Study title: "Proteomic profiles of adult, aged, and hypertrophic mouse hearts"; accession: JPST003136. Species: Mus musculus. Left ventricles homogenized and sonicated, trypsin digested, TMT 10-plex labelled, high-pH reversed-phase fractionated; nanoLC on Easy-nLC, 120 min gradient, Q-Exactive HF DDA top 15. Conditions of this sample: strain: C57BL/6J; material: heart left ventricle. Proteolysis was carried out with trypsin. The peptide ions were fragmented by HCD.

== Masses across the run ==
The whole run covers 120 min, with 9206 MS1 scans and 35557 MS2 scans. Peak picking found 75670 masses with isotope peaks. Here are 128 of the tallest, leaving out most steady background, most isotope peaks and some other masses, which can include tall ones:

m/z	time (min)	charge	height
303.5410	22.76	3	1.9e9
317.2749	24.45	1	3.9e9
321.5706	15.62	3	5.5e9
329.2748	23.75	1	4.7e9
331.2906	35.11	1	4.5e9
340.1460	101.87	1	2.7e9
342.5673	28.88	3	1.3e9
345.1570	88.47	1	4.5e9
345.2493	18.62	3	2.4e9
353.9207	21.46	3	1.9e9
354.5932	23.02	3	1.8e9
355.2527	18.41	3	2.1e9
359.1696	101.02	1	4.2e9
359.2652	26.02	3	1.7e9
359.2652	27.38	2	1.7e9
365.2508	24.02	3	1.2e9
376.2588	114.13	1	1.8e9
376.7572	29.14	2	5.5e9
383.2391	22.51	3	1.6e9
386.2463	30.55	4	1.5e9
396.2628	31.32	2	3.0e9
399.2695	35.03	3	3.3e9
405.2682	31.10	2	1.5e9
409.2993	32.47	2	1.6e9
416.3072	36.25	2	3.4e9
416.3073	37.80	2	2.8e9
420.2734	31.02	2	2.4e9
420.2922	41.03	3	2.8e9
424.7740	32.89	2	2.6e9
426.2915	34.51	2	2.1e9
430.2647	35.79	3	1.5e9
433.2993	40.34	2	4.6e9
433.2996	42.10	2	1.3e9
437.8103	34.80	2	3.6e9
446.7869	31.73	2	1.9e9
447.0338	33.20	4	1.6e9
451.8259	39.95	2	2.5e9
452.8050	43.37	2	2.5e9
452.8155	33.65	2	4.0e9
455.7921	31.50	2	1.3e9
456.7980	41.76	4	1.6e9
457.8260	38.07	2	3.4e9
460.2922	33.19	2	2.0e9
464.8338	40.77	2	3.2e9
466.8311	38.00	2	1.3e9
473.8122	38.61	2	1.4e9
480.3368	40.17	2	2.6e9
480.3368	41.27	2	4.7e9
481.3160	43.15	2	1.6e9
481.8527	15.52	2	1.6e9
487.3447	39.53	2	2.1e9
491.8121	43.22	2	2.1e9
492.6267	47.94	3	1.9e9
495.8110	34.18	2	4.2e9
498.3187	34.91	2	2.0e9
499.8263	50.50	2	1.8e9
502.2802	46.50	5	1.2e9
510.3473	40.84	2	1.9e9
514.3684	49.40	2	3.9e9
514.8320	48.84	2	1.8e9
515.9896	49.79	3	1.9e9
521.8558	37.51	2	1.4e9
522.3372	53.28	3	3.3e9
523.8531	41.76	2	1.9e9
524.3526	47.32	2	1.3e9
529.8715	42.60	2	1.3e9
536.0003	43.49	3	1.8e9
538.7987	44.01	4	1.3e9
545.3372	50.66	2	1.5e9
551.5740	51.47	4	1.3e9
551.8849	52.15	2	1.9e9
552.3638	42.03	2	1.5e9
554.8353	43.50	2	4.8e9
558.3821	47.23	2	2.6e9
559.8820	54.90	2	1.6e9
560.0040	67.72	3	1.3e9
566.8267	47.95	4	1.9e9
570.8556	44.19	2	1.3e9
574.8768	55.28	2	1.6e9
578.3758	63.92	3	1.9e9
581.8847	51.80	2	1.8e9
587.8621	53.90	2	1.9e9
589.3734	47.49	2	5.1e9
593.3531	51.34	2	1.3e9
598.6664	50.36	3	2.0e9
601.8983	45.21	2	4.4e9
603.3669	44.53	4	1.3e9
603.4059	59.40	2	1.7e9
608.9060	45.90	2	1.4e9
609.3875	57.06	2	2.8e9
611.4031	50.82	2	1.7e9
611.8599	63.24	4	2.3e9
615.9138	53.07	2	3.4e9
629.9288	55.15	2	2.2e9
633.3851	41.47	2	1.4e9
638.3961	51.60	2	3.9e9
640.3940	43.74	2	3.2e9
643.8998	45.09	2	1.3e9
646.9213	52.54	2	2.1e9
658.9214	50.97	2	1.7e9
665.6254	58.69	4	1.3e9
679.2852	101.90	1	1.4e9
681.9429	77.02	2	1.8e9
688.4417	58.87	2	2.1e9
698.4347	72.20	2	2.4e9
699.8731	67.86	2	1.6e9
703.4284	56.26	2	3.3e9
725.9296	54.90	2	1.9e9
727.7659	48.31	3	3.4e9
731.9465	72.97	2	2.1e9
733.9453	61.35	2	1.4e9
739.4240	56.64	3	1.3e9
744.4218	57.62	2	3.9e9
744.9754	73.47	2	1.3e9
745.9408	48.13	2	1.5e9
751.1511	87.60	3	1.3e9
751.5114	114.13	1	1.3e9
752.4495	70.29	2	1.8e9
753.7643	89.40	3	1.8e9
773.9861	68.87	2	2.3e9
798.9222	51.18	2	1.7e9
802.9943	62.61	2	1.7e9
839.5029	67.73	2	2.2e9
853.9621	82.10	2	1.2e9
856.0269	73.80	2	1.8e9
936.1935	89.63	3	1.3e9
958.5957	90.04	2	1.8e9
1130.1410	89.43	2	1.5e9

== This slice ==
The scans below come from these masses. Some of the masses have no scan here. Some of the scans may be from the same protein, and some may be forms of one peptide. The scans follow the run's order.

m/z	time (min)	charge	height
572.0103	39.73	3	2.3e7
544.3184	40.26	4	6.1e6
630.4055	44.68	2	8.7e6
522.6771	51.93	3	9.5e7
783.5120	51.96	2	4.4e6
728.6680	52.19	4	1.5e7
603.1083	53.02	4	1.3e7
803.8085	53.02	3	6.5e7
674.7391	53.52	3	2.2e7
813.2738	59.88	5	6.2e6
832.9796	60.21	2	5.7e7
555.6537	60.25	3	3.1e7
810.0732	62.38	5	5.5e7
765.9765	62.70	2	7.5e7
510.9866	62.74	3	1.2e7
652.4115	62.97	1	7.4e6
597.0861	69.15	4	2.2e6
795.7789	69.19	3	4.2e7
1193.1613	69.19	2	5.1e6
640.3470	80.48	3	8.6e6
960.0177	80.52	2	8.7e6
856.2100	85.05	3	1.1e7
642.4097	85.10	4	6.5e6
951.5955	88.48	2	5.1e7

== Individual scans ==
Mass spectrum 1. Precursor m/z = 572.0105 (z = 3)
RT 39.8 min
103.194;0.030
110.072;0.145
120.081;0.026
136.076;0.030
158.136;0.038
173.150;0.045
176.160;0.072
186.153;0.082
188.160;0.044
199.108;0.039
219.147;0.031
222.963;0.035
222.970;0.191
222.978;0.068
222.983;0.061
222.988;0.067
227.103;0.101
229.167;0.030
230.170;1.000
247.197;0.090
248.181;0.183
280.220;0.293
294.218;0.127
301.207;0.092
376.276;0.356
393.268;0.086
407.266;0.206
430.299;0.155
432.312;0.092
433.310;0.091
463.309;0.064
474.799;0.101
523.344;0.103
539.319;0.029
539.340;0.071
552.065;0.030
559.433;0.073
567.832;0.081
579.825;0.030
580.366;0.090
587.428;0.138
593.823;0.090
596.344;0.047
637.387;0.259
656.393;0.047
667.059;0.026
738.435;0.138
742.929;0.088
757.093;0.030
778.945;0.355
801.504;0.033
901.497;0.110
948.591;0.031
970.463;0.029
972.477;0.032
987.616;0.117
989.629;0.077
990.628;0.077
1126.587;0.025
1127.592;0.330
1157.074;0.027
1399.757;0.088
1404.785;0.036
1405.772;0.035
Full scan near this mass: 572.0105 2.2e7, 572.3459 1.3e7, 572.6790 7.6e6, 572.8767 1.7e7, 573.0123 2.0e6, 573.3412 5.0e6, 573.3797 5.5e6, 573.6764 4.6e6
Putative peptide: [TMT6plex]-K[TMT6plex]PEYTGGFK[TMT6plex]
Match probability: 99%
Identified fragments:
376.276	y(1)
523.344	y(2)
580.366	y(3)
637.387	y(4)
738.435	y(5)
901.497	y(6)
1127.592	y(8)
587.428	b(1)
294.218	b(1)++
407.266	b(3)++
539.319	b(5)++
567.832	b(6)++
596.344	b(7)++
559.433	a(1)
120.081	imm F
136.076	imm Y
230.170	intact tag

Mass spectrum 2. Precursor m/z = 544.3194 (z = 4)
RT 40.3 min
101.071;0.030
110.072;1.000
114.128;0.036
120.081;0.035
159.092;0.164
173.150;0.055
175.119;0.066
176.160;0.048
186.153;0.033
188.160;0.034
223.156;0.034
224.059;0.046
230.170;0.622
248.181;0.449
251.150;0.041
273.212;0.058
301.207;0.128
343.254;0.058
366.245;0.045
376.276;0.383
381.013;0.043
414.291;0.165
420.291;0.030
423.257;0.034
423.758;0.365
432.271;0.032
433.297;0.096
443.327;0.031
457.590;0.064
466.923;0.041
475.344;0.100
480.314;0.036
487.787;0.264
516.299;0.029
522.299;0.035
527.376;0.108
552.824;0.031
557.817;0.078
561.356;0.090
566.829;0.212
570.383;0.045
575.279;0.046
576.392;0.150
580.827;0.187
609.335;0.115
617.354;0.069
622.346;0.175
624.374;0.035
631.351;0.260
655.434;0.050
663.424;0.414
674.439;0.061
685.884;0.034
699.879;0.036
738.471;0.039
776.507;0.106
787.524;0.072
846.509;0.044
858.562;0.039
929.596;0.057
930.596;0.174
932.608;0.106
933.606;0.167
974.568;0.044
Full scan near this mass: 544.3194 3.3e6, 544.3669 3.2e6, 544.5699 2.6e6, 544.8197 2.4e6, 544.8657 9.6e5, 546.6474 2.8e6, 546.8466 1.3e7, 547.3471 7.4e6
Putative peptide: [TMT6plex]-K[TMT6plex]GSDQWTHISTVK[TMT6plex]
Match probability: 99%
Identified fragments:
376.276	y(1)
475.344	y(2)
576.392	y(3)
663.424	y(4)
776.507	y(5)
366.245	b(3)++
846.509	b(4)
423.758	b(4)++
974.568	b(5)
487.787	b(5)++
580.827	b(6)++
631.351	b(7)++
699.879	b(8)++
466.923	b(8)+++
622.346	b(7)-H2O++
223.156	HI-CO internal
251.150	HI internal
101.071	imm Q
110.072	imm H
159.092	imm W
230.170	intact tag

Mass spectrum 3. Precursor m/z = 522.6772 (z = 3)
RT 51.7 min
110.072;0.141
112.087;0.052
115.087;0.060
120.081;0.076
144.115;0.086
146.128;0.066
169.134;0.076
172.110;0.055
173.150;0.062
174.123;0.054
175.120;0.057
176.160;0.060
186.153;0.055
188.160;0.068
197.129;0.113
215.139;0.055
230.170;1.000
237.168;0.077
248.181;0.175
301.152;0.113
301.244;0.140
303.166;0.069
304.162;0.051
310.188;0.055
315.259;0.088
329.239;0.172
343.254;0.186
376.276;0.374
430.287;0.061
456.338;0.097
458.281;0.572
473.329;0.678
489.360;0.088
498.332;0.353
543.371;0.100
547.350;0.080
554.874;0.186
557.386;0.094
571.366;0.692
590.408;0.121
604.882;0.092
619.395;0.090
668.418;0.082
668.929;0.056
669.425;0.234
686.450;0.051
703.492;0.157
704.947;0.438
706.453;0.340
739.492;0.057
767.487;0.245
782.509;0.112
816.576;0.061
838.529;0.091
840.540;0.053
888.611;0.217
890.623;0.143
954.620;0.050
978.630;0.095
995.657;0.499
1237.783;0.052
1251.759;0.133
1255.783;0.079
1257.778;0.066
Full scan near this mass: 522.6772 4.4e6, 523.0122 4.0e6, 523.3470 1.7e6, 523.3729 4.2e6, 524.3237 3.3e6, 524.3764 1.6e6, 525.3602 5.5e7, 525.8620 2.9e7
Putative peptide: [TMT6plex]-VEIPVLGRPK[TMT6plex]
Match probability: 99%
Identified fragments:
376.276	y(1)
473.329	y(2)
237.168	y(2)++
686.450	y(4)
995.657	y(7)
498.332	y(7)++
554.874	y(8)++
1237.783	y(9)
619.395	y(9)++
329.239	b(1)
458.281	b(2)
571.366	b(3)
668.418	b(4)
767.487	b(5)
547.350	b(8)++
669.425	y(4)-NH3
782.509	y(5)-NH3
978.630	y(7)-NH3
301.244	a(1)
430.287	a(2)
543.371	a(3)
739.492	a(5)
169.134	PV-CO internal
197.129	PV internal
112.087	imm R-NH3
230.170	intact tag

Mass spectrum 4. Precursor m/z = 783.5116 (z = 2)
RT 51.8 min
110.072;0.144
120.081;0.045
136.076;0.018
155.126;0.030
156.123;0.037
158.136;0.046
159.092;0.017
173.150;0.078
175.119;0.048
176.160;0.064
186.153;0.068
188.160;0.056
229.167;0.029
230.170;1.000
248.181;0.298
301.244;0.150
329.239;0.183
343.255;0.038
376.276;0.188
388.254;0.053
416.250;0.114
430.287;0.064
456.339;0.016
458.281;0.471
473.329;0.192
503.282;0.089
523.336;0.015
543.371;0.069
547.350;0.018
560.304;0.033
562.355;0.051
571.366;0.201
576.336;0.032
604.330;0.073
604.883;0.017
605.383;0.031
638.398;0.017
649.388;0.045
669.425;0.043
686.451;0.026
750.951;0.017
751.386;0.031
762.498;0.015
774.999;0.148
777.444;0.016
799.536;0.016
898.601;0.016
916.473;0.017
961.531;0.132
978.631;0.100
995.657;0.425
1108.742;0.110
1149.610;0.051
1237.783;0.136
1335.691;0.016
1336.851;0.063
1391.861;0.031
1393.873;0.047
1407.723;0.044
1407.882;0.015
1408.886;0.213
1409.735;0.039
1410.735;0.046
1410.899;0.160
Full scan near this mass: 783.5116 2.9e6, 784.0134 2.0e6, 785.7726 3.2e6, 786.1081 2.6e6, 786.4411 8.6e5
Same neutral mass as scan 3, at another charge and at about the same time. Shared peaks include scan 3's b(2), b(3), b(8)++, y(1), y(2), y(4), y(7) and y(9).
Putative peptide: [TMT6plex]-VEIPVLGRPK[TMT6plex]
Match probability: 99%
Identified fragments:
376.276	y(1)
473.329	y(2)
686.451	y(4)
799.536	y(5)
898.601	y(6)
995.657	y(7)
1108.742	y(8)
1237.783	y(9)
329.239	b(1)
458.281	b(2)
571.366	b(3)
547.350	b(8)++
669.425	y(4)-NH3
978.631	y(7)-NH3
301.244	a(1)
430.287	a(2)
543.371	a(3)
774.999	precursor-NH3++
523.336	PVLGR internal
230.170	intact tag

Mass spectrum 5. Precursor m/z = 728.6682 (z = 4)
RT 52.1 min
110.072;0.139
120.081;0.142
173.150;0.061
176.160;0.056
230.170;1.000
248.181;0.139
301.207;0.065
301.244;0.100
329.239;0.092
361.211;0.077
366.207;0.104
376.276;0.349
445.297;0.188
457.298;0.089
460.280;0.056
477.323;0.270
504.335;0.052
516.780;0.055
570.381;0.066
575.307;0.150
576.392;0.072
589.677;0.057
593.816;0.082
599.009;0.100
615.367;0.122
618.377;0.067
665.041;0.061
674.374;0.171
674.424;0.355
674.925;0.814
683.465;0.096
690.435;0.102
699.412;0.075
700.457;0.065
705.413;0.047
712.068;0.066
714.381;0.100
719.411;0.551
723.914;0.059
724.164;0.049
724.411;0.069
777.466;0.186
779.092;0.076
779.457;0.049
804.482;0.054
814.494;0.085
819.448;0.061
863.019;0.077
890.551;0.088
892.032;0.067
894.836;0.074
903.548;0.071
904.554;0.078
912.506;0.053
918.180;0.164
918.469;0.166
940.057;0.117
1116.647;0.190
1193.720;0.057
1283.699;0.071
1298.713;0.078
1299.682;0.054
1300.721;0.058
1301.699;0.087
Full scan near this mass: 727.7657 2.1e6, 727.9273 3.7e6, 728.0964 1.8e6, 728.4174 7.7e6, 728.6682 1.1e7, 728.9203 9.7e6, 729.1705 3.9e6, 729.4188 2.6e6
Putative peptide: [TMT6plex]-MVDRFGPPGPPGK[TMT6plex]PEISNVTK[TMT6plex] as its M+1 isotope
Match probability: 99%
Identified fragments:
376.276	y(1)
477.323	y(2)
576.392	y(3)
690.435	y(4)
777.466	y(5)
890.551	y(6)
1116.647	y(8)
814.494	y(11)++
863.019	y(12)++
940.057	y(14)++
779.457	y(18)+++
361.211	b(1)
460.280	b(2)
575.307	b(3)
366.207	b(4)++
516.780	b(7)++
593.816	b(9)++
599.009	b(13)+++
674.374	b(15)+++
712.068	b(16)+++
779.092	b(18)+++
714.381	b(4)-NH3
918.469	b(6)-NH3
723.914	precursor-H2O++++
724.164	precursor-NH3++++
120.081	imm F
230.170	intact tag
724.411	precursor-NH3++++ M+1

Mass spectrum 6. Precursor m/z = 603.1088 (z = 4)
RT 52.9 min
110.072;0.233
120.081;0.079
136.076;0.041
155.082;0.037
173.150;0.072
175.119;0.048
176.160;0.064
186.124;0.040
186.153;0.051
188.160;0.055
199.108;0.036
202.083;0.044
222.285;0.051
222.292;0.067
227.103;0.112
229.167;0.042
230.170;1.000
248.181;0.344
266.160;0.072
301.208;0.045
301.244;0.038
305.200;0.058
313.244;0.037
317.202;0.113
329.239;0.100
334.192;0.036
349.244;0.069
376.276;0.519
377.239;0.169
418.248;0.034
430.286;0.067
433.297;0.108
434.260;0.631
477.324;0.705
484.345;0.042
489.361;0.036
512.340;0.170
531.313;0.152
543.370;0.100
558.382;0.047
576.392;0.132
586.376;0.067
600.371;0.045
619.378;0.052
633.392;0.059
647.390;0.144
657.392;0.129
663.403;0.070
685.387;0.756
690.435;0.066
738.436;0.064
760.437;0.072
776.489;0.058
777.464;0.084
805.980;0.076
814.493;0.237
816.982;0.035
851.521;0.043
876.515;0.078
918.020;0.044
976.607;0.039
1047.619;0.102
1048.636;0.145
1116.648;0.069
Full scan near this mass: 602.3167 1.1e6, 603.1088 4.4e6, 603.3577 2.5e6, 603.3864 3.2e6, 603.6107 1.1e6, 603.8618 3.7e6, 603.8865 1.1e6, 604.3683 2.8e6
Putative peptide: [TMT6plex]-FGPPGPPGK[TMT6plex]PEISNVTK[TMT6plex]
Match probability: 99%
Identified fragments:
376.276	y(1)
477.324	y(2)
576.392	y(3)
690.435	y(4)
777.464	y(5)
1116.648	y(8)
814.493	y(11)++
377.239	b(1)
434.260	b(2)
531.313	b(3)
685.387	b(5)
647.390	b(9)++
760.437	b(11)++
816.982	b(12)++
558.382	y(3)-H2O
805.980	y(11)-NH3++
349.244	a(1)
657.392	a(5)
155.082	GP internal
199.108	PE-CO internal
202.083	SN internal
227.103	PE internal
512.340	PGK[TMT6plex] internal
738.436	PGK[TMT6plex]PE internal
851.521	PGK[TMT6plex]PEI internal
120.081	imm F
230.170	intact tag

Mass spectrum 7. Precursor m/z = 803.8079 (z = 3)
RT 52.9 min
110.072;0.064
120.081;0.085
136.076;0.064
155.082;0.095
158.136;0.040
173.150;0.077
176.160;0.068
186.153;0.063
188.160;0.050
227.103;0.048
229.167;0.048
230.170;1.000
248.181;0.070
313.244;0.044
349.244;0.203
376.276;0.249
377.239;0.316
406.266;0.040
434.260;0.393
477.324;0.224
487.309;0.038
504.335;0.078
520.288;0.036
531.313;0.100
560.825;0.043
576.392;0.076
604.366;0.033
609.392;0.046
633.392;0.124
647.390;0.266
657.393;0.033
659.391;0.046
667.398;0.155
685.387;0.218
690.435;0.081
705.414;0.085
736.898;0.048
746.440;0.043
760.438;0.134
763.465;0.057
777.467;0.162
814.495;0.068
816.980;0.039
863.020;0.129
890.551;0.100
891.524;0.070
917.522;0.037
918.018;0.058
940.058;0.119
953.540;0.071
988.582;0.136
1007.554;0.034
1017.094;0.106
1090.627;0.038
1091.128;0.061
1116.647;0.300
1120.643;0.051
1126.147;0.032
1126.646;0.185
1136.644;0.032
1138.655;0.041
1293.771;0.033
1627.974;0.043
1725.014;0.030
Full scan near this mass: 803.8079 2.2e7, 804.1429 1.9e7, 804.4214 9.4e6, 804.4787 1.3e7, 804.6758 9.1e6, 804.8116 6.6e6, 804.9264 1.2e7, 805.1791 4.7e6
The same neutral mass as scan 6, in a different charge state and at about the same time. Shared peaks include that scan's b(12)++, y(1), y(2), y(3), y(4), y(5), y(8) and y(11)++.
Putative peptide: [TMT6plex]-FGPPGPPGK[TMT6plex]PEISNVTK[TMT6plex]
Match probability: 99%
Identified fragments:
376.276	y(1)
477.324	y(2)
576.392	y(3)
690.435	y(4)
777.467	y(5)
890.551	y(6)
1116.647	y(8)
1627.974	y(11)
814.495	y(11)++
863.020	y(12)++
891.524	y(13)++
940.058	y(14)++
988.582	y(15)++
659.391	y(15)+++
1017.094	y(16)++
377.239	b(1)
434.260	b(2)
531.313	b(3)
685.387	b(5)
1293.771	b(9)
647.390	b(9)++
760.438	b(11)++
816.980	b(12)++
917.522	b(14)++
349.244	a(1)
406.266	a(2)
657.393	a(5)
155.082	GP internal
227.103	PE internal
609.392	PPGK[TMT6plex] internal
763.465	PGPPGK[TMT6plex] internal
120.081	imm F
230.170	intact tag
918.018	b(14)++ M+1

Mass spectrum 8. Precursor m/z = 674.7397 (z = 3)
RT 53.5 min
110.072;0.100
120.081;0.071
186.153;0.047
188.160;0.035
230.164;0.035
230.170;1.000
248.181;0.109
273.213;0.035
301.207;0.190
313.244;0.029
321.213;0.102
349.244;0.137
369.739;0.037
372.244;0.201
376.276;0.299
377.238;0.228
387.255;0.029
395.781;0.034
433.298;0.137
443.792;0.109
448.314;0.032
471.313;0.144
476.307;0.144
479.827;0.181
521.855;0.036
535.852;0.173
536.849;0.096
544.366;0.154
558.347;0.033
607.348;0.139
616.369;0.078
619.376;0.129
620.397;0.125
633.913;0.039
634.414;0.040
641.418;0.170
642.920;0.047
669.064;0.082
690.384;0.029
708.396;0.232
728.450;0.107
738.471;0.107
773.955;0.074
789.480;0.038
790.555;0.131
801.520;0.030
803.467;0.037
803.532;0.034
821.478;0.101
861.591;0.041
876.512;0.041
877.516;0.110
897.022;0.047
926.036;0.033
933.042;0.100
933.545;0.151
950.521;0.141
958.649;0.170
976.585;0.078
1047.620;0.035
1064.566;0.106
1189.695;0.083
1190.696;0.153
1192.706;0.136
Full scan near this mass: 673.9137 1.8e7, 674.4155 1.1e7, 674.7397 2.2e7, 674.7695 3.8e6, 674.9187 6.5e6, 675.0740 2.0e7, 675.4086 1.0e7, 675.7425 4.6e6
Putative peptide: [TMT6plex]-FVMTIENPAGK[TMT6plex]K[TMT6plex]
Match probability: 99%
Identified fragments:
376.276	y(1)
790.555	y(3)
395.781	y(3)++
861.591	y(4)
958.649	y(5)
479.827	y(5)++
536.849	y(6)++
773.955	y(10)++
377.238	b(1)
476.307	b(2)
607.348	b(3)
708.396	b(4)
821.478	b(5)
950.521	b(6)
1064.566	b(7)
471.313	y(5)-NH3++
690.384	b(4)-H2O
803.467	b(5)-H2O
349.244	a(1)
448.314	a(2)
669.064	precursor-NH3+++
120.081	imm F
230.170	intact tag

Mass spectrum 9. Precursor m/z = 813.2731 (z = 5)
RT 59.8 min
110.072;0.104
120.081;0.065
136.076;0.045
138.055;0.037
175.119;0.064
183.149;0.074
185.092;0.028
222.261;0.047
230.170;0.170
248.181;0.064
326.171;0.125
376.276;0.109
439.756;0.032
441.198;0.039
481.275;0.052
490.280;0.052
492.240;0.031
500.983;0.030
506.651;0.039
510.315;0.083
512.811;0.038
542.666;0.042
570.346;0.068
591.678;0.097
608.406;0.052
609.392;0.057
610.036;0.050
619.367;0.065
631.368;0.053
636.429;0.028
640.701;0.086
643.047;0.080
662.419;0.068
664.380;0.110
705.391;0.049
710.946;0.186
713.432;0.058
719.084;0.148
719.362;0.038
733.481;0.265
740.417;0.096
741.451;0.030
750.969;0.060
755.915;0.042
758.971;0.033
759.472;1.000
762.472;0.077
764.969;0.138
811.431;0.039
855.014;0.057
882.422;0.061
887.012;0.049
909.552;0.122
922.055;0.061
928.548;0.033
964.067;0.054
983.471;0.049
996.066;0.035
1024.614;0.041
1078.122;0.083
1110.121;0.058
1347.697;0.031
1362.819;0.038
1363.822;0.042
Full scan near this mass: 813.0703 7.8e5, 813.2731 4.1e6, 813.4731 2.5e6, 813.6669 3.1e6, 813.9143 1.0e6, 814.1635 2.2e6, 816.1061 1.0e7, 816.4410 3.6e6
Putative peptide: [TMT6plex]-SK[TMT6plex]PSK[TMT6plex]PSEPM[Oxidation]FALDPIDPPGK[TMT6plex]PVPLNITR as its M+1 isotope
Match probability: 90%
Identified fragments:
175.119	y(1)
713.432	y(6)
909.552	y(8)
662.419	y(10)++
710.946	y(11)++
759.472	y(12)++
506.651	y(12)+++
922.055	y(15)++
608.406	b(5)++
764.969	b(8)++
510.315	b(8)+++
542.666	b(9)+++
887.012	b(10)++
591.678	b(10)+++
640.701	b(11)+++
996.066	b(12)++
664.380	b(12)+++
1110.121	b(14)++
740.417	b(14)+++
185.092	PS internal
326.171	LDP internal
441.198	DPID internal
609.392	PPGK[TMT6plex] internal
120.081	imm F
230.170	intact tag

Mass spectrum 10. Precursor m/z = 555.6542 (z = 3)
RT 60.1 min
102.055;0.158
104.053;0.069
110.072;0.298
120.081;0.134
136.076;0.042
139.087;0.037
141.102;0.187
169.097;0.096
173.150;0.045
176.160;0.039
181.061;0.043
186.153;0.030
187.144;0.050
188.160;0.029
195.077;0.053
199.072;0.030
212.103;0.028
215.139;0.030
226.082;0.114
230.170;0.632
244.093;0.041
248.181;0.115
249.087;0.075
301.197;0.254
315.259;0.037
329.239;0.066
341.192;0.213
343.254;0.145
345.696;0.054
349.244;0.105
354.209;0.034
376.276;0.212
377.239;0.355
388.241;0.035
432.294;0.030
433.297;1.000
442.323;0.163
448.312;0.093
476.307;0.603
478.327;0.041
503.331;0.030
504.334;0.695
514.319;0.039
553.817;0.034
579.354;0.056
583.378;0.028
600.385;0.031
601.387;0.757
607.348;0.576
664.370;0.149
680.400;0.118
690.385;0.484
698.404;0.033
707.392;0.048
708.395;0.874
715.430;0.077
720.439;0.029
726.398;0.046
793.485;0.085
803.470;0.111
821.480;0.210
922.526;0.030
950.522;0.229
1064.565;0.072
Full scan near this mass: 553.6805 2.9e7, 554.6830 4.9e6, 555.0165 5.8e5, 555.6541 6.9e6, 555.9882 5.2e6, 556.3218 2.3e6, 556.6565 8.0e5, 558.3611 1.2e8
Against scan 8, this peptide measures about 357.26 Da lighter. Recurring here: scan 8's b(1), b(2), b(3), b(4), b(5), b(6), b(7) and y(1). Moved by the same mass, divided by the ion's charge: scan 8's y(3) to 433.297 (y(2) here), y(4) to 504.334 (y(3) here), y(5) to 601.387 (y(4) here), y(5)++ to 301.197 (y(4)++ here).
Putative peptide: [TMT6plex]-FVMTIENPAGK[TMT6plex]
Match probability: 99%
Identified fragments:
376.276	y(1)
433.297	y(2)
504.334	y(3)
601.387	y(4)
301.197	y(4)++
715.430	y(5)
377.239	b(1)
476.307	b(2)
607.348	b(3)
708.395	b(4)
821.480	b(5)
950.522	b(6)
1064.565	b(7)
583.378	y(4)-H2O
698.404	y(5)-NH3
690.385	b(4)-H2O
803.470	b(5)-H2O
349.244	a(1)
448.312	a(2)
579.354	a(3)
680.400	a(4)
793.485	a(5)
922.526	a(6)
141.102	PA-CO internal
169.097	PA internal
187.144	TI-CO internal
212.103	NP internal
215.139	TI internal
226.082	EN-H2O internal
244.093	EN internal
102.055	imm E
104.053	imm M
120.081	imm F
230.170	intact tag

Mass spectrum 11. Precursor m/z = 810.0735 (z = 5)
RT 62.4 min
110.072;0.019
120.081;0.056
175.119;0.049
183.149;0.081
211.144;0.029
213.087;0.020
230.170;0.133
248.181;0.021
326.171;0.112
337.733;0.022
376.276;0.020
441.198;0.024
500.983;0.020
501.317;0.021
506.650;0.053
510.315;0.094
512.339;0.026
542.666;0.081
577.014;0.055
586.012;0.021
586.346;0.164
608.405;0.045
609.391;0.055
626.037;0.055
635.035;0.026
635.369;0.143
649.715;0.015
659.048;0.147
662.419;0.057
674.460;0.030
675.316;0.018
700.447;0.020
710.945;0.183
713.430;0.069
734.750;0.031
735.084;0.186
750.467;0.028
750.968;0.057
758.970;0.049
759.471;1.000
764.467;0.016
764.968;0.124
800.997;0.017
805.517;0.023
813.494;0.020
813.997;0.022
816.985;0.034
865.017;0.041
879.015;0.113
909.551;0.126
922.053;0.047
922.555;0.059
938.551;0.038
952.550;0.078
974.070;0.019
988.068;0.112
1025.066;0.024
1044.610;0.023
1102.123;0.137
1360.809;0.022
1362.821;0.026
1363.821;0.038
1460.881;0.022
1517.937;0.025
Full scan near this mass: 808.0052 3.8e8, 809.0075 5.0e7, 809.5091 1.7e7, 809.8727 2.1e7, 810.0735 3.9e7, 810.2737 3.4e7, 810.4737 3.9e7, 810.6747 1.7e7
Putative peptide: [TMT6plex]-SK[TMT6plex]PSK[TMT6plex]PSEPMFALDPIDPPGK[TMT6plex]PVPLNITR as its M+1 isotope
Match probability: 99%
Identified fragments:
175.119	y(1)
713.430	y(6)
909.551	y(8)
662.419	y(10)++
710.945	y(11)++
1517.937	y(12)
759.471	y(12)++
506.650	y(12)+++
816.985	y(13)++
922.053	y(15)++
674.460	b(2)
337.733	b(2)++
608.405	b(5)++
700.447	b(7)++
764.968	b(8)++
510.315	b(8)+++
813.494	b(9)++
542.666	b(9)+++
879.015	b(10)++
586.346	b(10)+++
952.550	b(11)++
635.369	b(11)+++
988.068	b(12)++
659.048	b(12)+++
1044.610	b(13)++
1102.123	b(14)++
735.084	b(14)+++
750.467	y(12)-H2O++
865.017	y(14)-NH3++
183.149	PI-CO internal
211.144	PI internal
213.087	DP internal
326.171	LDP internal
441.198	DPID internal
512.339	PGK[TMT6plex] internal
609.391	PPGK[TMT6plex] internal
675.316	PMFALD internal
805.517	PPGK[TMT6plex]PV internal
120.081	imm F
230.170	intact tag
750.968	y(12)-H2O++ M+1
813.997	b(9)++ M+1
922.555	y(15)++ M+1

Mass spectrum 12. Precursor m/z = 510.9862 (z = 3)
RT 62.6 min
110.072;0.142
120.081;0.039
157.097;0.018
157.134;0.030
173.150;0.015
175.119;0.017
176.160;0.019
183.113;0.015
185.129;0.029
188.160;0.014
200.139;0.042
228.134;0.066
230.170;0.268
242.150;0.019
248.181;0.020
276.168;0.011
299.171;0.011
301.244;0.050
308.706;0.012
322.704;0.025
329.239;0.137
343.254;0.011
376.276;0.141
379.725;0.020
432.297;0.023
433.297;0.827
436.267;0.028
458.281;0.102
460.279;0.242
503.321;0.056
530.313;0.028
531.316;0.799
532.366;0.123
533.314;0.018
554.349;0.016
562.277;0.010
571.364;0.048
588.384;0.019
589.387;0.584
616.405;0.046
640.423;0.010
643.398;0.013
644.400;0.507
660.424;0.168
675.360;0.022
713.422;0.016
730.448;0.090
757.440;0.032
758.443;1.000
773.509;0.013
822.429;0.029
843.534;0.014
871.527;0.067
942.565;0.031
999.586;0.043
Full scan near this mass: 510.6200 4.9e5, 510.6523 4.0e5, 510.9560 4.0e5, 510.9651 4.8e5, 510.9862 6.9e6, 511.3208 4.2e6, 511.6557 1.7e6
Putative peptide: [TMT6plex]-VMAINLAGVGK[TMT6plex]
Match probability: 99%
Identified fragments:
376.276	y(1)
433.297	y(2)
532.366	y(3)
589.387	y(4)
660.424	y(5)
773.509	y(6)
329.239	b(1)
460.279	b(2)
531.316	b(3)
644.400	b(4)
758.443	b(5)
871.527	b(6)
942.565	b(7)
999.586	b(8)
643.398	y(5)-NH3
301.244	a(1)
503.321	a(3)
616.405	a(4)
730.448	a(5)
843.534	a(6)
157.097	GV internal
157.134	AI-CO internal
185.129	AI internal
200.139	IN-CO internal
228.134	IN internal
242.150	LAG internal
299.171	AIN internal
230.170	intact tag

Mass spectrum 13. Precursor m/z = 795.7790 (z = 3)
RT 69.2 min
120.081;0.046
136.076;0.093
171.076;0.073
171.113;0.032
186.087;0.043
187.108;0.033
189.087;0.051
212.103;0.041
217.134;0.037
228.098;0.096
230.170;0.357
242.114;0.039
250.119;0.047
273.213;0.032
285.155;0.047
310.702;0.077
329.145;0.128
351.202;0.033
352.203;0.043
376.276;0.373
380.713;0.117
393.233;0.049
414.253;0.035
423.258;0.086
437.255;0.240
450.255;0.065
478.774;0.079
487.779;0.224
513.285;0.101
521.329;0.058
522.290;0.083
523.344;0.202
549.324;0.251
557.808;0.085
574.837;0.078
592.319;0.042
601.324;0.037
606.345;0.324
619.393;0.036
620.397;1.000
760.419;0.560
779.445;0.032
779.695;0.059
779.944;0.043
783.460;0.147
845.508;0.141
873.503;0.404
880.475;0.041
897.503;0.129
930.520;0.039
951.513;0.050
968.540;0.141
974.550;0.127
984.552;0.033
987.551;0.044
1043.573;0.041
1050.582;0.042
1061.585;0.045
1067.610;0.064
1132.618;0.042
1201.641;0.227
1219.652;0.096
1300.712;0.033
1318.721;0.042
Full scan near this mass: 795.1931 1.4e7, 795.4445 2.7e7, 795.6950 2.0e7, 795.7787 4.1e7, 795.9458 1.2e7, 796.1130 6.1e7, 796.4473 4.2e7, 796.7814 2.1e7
Putative peptide: [TMT6plex]-YGVGPGITSASVVANYPFK[TMT6plex]
Match probability: 99%
Identified fragments:
376.276	y(1)
523.344	y(2)
620.397	y(3)
310.702	y(3)++
783.460	y(4)
897.503	y(5)
968.540	y(6)
1067.610	y(7)
393.233	b(1)
450.255	b(2)
549.324	b(3)
606.345	b(4)
760.419	b(6)
873.503	b(7)
974.550	b(8)
1061.585	b(9)
1132.618	b(10)
1219.652	b(11)
1318.721	b(12)
880.475	y(5)-NH3
951.513	y(6)-NH3
1050.582	y(7)-NH3
1043.573	b(9)-H2O
1201.641	b(11)-H2O
1300.712	b(12)-H2O
521.329	a(3)
845.508	a(7)
171.076	TS-H2O internal
171.113	GI internal
186.087	AN internal
187.108	SV internal
189.087	TS internal
212.103	GPG internal
285.155	VAN internal
120.081	imm F
136.076	imm Y
230.170	intact tag

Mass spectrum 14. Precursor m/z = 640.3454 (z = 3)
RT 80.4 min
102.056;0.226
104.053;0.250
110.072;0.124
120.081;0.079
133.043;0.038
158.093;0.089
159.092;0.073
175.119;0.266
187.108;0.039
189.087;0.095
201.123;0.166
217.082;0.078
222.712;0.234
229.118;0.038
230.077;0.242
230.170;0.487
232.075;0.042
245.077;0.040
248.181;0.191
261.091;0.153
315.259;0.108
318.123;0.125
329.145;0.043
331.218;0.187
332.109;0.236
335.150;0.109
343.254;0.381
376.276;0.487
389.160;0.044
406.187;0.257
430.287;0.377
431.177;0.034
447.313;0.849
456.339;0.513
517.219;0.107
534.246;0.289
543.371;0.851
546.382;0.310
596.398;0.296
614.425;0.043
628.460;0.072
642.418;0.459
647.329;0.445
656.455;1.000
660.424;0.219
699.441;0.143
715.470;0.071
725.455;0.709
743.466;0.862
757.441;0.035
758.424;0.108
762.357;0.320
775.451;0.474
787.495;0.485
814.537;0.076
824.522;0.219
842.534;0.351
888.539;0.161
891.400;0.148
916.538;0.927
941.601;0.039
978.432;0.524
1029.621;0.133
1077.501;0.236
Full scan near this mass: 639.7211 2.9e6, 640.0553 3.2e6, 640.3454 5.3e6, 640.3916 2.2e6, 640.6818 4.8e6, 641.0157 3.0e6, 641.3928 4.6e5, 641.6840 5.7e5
Putative peptide: [TMT6plex]-LLWTVVSEDIQAC[Carbamidomethyl]R
Match probability: 99%
Identified fragments:
175.119	y(1)
335.150	y(2)
406.187	y(3)
534.246	y(4)
647.329	y(5)
762.357	y(6)
891.400	y(7)
978.432	y(8)
1077.501	y(9)
343.254	b(1)
456.339	b(2)
642.418	b(3)
743.466	b(4)
842.534	b(5)
941.601	b(6)
158.093	y(1)-NH3
318.123	y(2)-NH3
389.160	y(3)-NH3
517.219	y(4)-NH3
725.455	b(4)-H2O
824.522	b(5)-H2O
315.259	a(1)
614.425	a(3)
715.470	a(4)
814.537	a(5)
332.109	SED internal
431.177	VSED internal
102.056	imm E
133.043	imm C(cam)
159.092	imm W
230.170	intact tag

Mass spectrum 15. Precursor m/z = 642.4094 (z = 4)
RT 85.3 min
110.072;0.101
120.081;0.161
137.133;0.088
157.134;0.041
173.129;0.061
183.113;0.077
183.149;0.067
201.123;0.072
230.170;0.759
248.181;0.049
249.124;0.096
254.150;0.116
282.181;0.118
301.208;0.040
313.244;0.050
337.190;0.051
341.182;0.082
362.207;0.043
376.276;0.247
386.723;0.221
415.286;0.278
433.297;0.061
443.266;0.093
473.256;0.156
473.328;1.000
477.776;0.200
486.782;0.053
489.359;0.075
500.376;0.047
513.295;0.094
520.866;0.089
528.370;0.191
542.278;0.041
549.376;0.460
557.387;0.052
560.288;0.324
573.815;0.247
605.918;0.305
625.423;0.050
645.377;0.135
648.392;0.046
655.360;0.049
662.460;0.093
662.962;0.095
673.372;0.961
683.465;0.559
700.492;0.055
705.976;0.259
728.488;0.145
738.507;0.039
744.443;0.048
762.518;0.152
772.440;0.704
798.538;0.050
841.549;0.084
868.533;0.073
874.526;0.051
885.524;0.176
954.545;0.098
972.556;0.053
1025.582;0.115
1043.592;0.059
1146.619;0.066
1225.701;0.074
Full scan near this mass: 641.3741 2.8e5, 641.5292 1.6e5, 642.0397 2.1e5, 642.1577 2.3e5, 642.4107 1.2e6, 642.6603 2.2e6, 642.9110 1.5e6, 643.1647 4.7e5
Putative peptide: [TMT6plex]-AGDSIVLSAISILGK[TMT6plex]PLPK[TMT6plex]
Match probability: 99%
Identified fragments:
376.276	y(1)
473.328	y(2)
683.465	y(4)
520.866	y(5)++
549.376	y(6)++
605.918	y(7)++
662.460	y(8)++
705.976	y(9)++
762.518	y(10)++
841.549	y(12)++
301.208	b(1)
473.256	b(3)
560.288	b(4)
673.372	b(5)
772.440	b(6)
885.524	b(7)
972.556	b(8)
1043.592	b(9)
542.278	b(4)-H2O
655.360	b(5)-H2O
954.545	b(8)-H2O
1025.582	b(9)-H2O
1225.701	b(11)-H2O
645.377	a(5)
744.443	a(6)
173.129	SI-CO internal
183.113	SI-H2O internal
201.123	SI internal
415.286	GK[TMT6plex] internal
528.370	LGK[TMT6plex] internal
625.423	LGK[TMT6plex]P internal
230.170	intact tag
662.962	y(8)++ M+1

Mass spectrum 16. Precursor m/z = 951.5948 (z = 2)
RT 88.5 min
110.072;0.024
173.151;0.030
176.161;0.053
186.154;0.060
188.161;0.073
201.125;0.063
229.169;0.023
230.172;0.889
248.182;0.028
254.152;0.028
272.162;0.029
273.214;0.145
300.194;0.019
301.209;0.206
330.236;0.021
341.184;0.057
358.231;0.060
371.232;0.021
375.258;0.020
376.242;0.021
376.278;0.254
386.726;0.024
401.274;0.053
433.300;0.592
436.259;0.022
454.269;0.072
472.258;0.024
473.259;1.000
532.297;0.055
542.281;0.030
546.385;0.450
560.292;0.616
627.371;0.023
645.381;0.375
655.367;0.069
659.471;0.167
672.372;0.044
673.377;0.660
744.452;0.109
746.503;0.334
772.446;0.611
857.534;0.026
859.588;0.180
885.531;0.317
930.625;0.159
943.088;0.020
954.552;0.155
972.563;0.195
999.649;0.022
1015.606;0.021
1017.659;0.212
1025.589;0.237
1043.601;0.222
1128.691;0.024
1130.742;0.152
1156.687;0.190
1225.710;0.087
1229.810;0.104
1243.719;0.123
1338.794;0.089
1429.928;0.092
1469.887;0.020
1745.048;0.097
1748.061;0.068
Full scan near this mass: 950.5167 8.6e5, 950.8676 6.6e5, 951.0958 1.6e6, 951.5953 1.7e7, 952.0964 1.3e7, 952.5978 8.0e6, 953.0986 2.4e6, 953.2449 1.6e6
Against scan 15, this peptide measures about 664.43 Da lighter. The peaks in common include that scan's b(3), b(4), b(5), b(6), b(7), b(8), b(9) and y(1).
Putative peptide: [TMT6plex]-AGDSIVLSAISILGK[TMT6plex]
Match probability: 90%
Identified fragments:
376.278	y(1)
433.300	y(2)
546.385	y(3)
659.471	y(4)
746.503	y(5)
859.588	y(6)
930.625	y(7)
1017.659	y(8)
1130.742	y(9)
1229.810	y(10)
1429.928	y(12)
301.209	b(1)
358.231	b(2)
473.259	b(3)
560.292	b(4)
673.377	b(5)
772.446	b(6)
885.531	b(7)
972.563	b(8)
1043.601	b(9)
1156.687	b(10)
1243.719	b(11)
1469.887	b(13)
999.649	y(8)-H2O
542.281	b(4)-H2O
655.367	b(5)-H2O
954.552	b(8)-H2O
1025.589	b(9)-H2O
1225.710	b(11)-H2O
1338.794	b(12)-H2O
273.214	a(1)
330.236	a(2)
532.297	a(4)
645.381	a(5)
744.452	a(6)
857.534	a(7)
1015.606	a(9)
1128.691	a(10)
943.088	precursor-NH3++
201.125	SI internal
254.152	LSA-H2O internal
272.162	LSA internal
300.194	SIV internal
371.232	VLSA internal
230.172	intact tag

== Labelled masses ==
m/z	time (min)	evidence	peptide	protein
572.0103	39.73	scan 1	[TMT6plex]-K[TMT6plex]PEYTGGFK[TMT6plex]	Ttn
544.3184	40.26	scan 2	[TMT6plex]-K[TMT6plex]GSDQWTHISTVK[TMT6plex]	Ttn
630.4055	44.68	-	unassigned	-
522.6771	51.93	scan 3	[TMT6plex]-VEIPVLGRPK[TMT6plex]	Ttn
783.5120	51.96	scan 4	[TMT6plex]-VEIPVLGRPK[TMT6plex]	Ttn
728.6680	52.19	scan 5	[TMT6plex]-MVDRFGPPGPPGK[TMT6plex]PEISNVTK[TMT6plex] as its M+1 isotope	Ttn
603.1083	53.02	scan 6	[TMT6plex]-FGPPGPPGK[TMT6plex]PEISNVTK[TMT6plex]	Ttn
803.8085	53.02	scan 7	[TMT6plex]-FGPPGPPGK[TMT6plex]PEISNVTK[TMT6plex]	Ttn
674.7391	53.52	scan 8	[TMT6plex]-FVMTIENPAGK[TMT6plex]K[TMT6plex]	Ttn
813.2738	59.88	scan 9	[TMT6plex]-SK[TMT6plex]PSK[TMT6plex]PSEPM[Oxidation]FALDPIDPPGK[TMT6plex]PVPLNITR as its M+1 isotope	Ttn
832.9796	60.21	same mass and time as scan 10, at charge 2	[TMT6plex]-FVMTIENPAGK[TMT6plex]	Ttn
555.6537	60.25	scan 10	[TMT6plex]-FVMTIENPAGK[TMT6plex]	Ttn
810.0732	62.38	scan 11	[TMT6plex]-SK[TMT6plex]PSK[TMT6plex]PSEPMFALDPIDPPGK[TMT6plex]PVPLNITR as its M+1 isotope	Ttn
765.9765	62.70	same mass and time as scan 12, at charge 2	[TMT6plex]-VMAINLAGVGK[TMT6plex]	Ttn
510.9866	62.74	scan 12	[TMT6plex]-VMAINLAGVGK[TMT6plex]	Ttn
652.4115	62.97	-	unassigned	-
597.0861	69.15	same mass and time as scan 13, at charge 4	[TMT6plex]-YGVGPGITSASVVANYPFK[TMT6plex]	Ttn
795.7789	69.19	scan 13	[TMT6plex]-YGVGPGITSASVVANYPFK[TMT6plex]	Ttn
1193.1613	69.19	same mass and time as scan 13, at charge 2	[TMT6plex]-YGVGPGITSASVVANYPFK[TMT6plex]	Ttn
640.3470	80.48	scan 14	[TMT6plex]-LLWTVVSEDIQAC[Carbamidomethyl]R	Ttn
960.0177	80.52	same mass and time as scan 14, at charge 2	[TMT6plex]-LLWTVVSEDIQAC[Carbamidomethyl]R	Ttn
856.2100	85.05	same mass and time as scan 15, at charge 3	[TMT6plex]-AGDSIVLSAISILGK[TMT6plex]PLPK[TMT6plex]	Ttn
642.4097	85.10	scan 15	[TMT6plex]-AGDSIVLSAISILGK[TMT6plex]PLPK[TMT6plex]	Ttn
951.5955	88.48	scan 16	[TMT6plex]-AGDSIVLSAISILGK[TMT6plex]	Ttn

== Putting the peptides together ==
- Scans 1, 2, 3, 4, 5, 6, 7, 8, 9, 10, 11, 12, 13, 14, 15 and 16: 13 peptides of Titin (Ttn, A2ASS6). These scans cover residues 22039-22049, 22181-22199, 22306-22319, 22354-22374, 22634-22645, 22795-22807, 22874-22883, 23028-23046, 23131-23159 and 23168-23176 of its 35213 residues.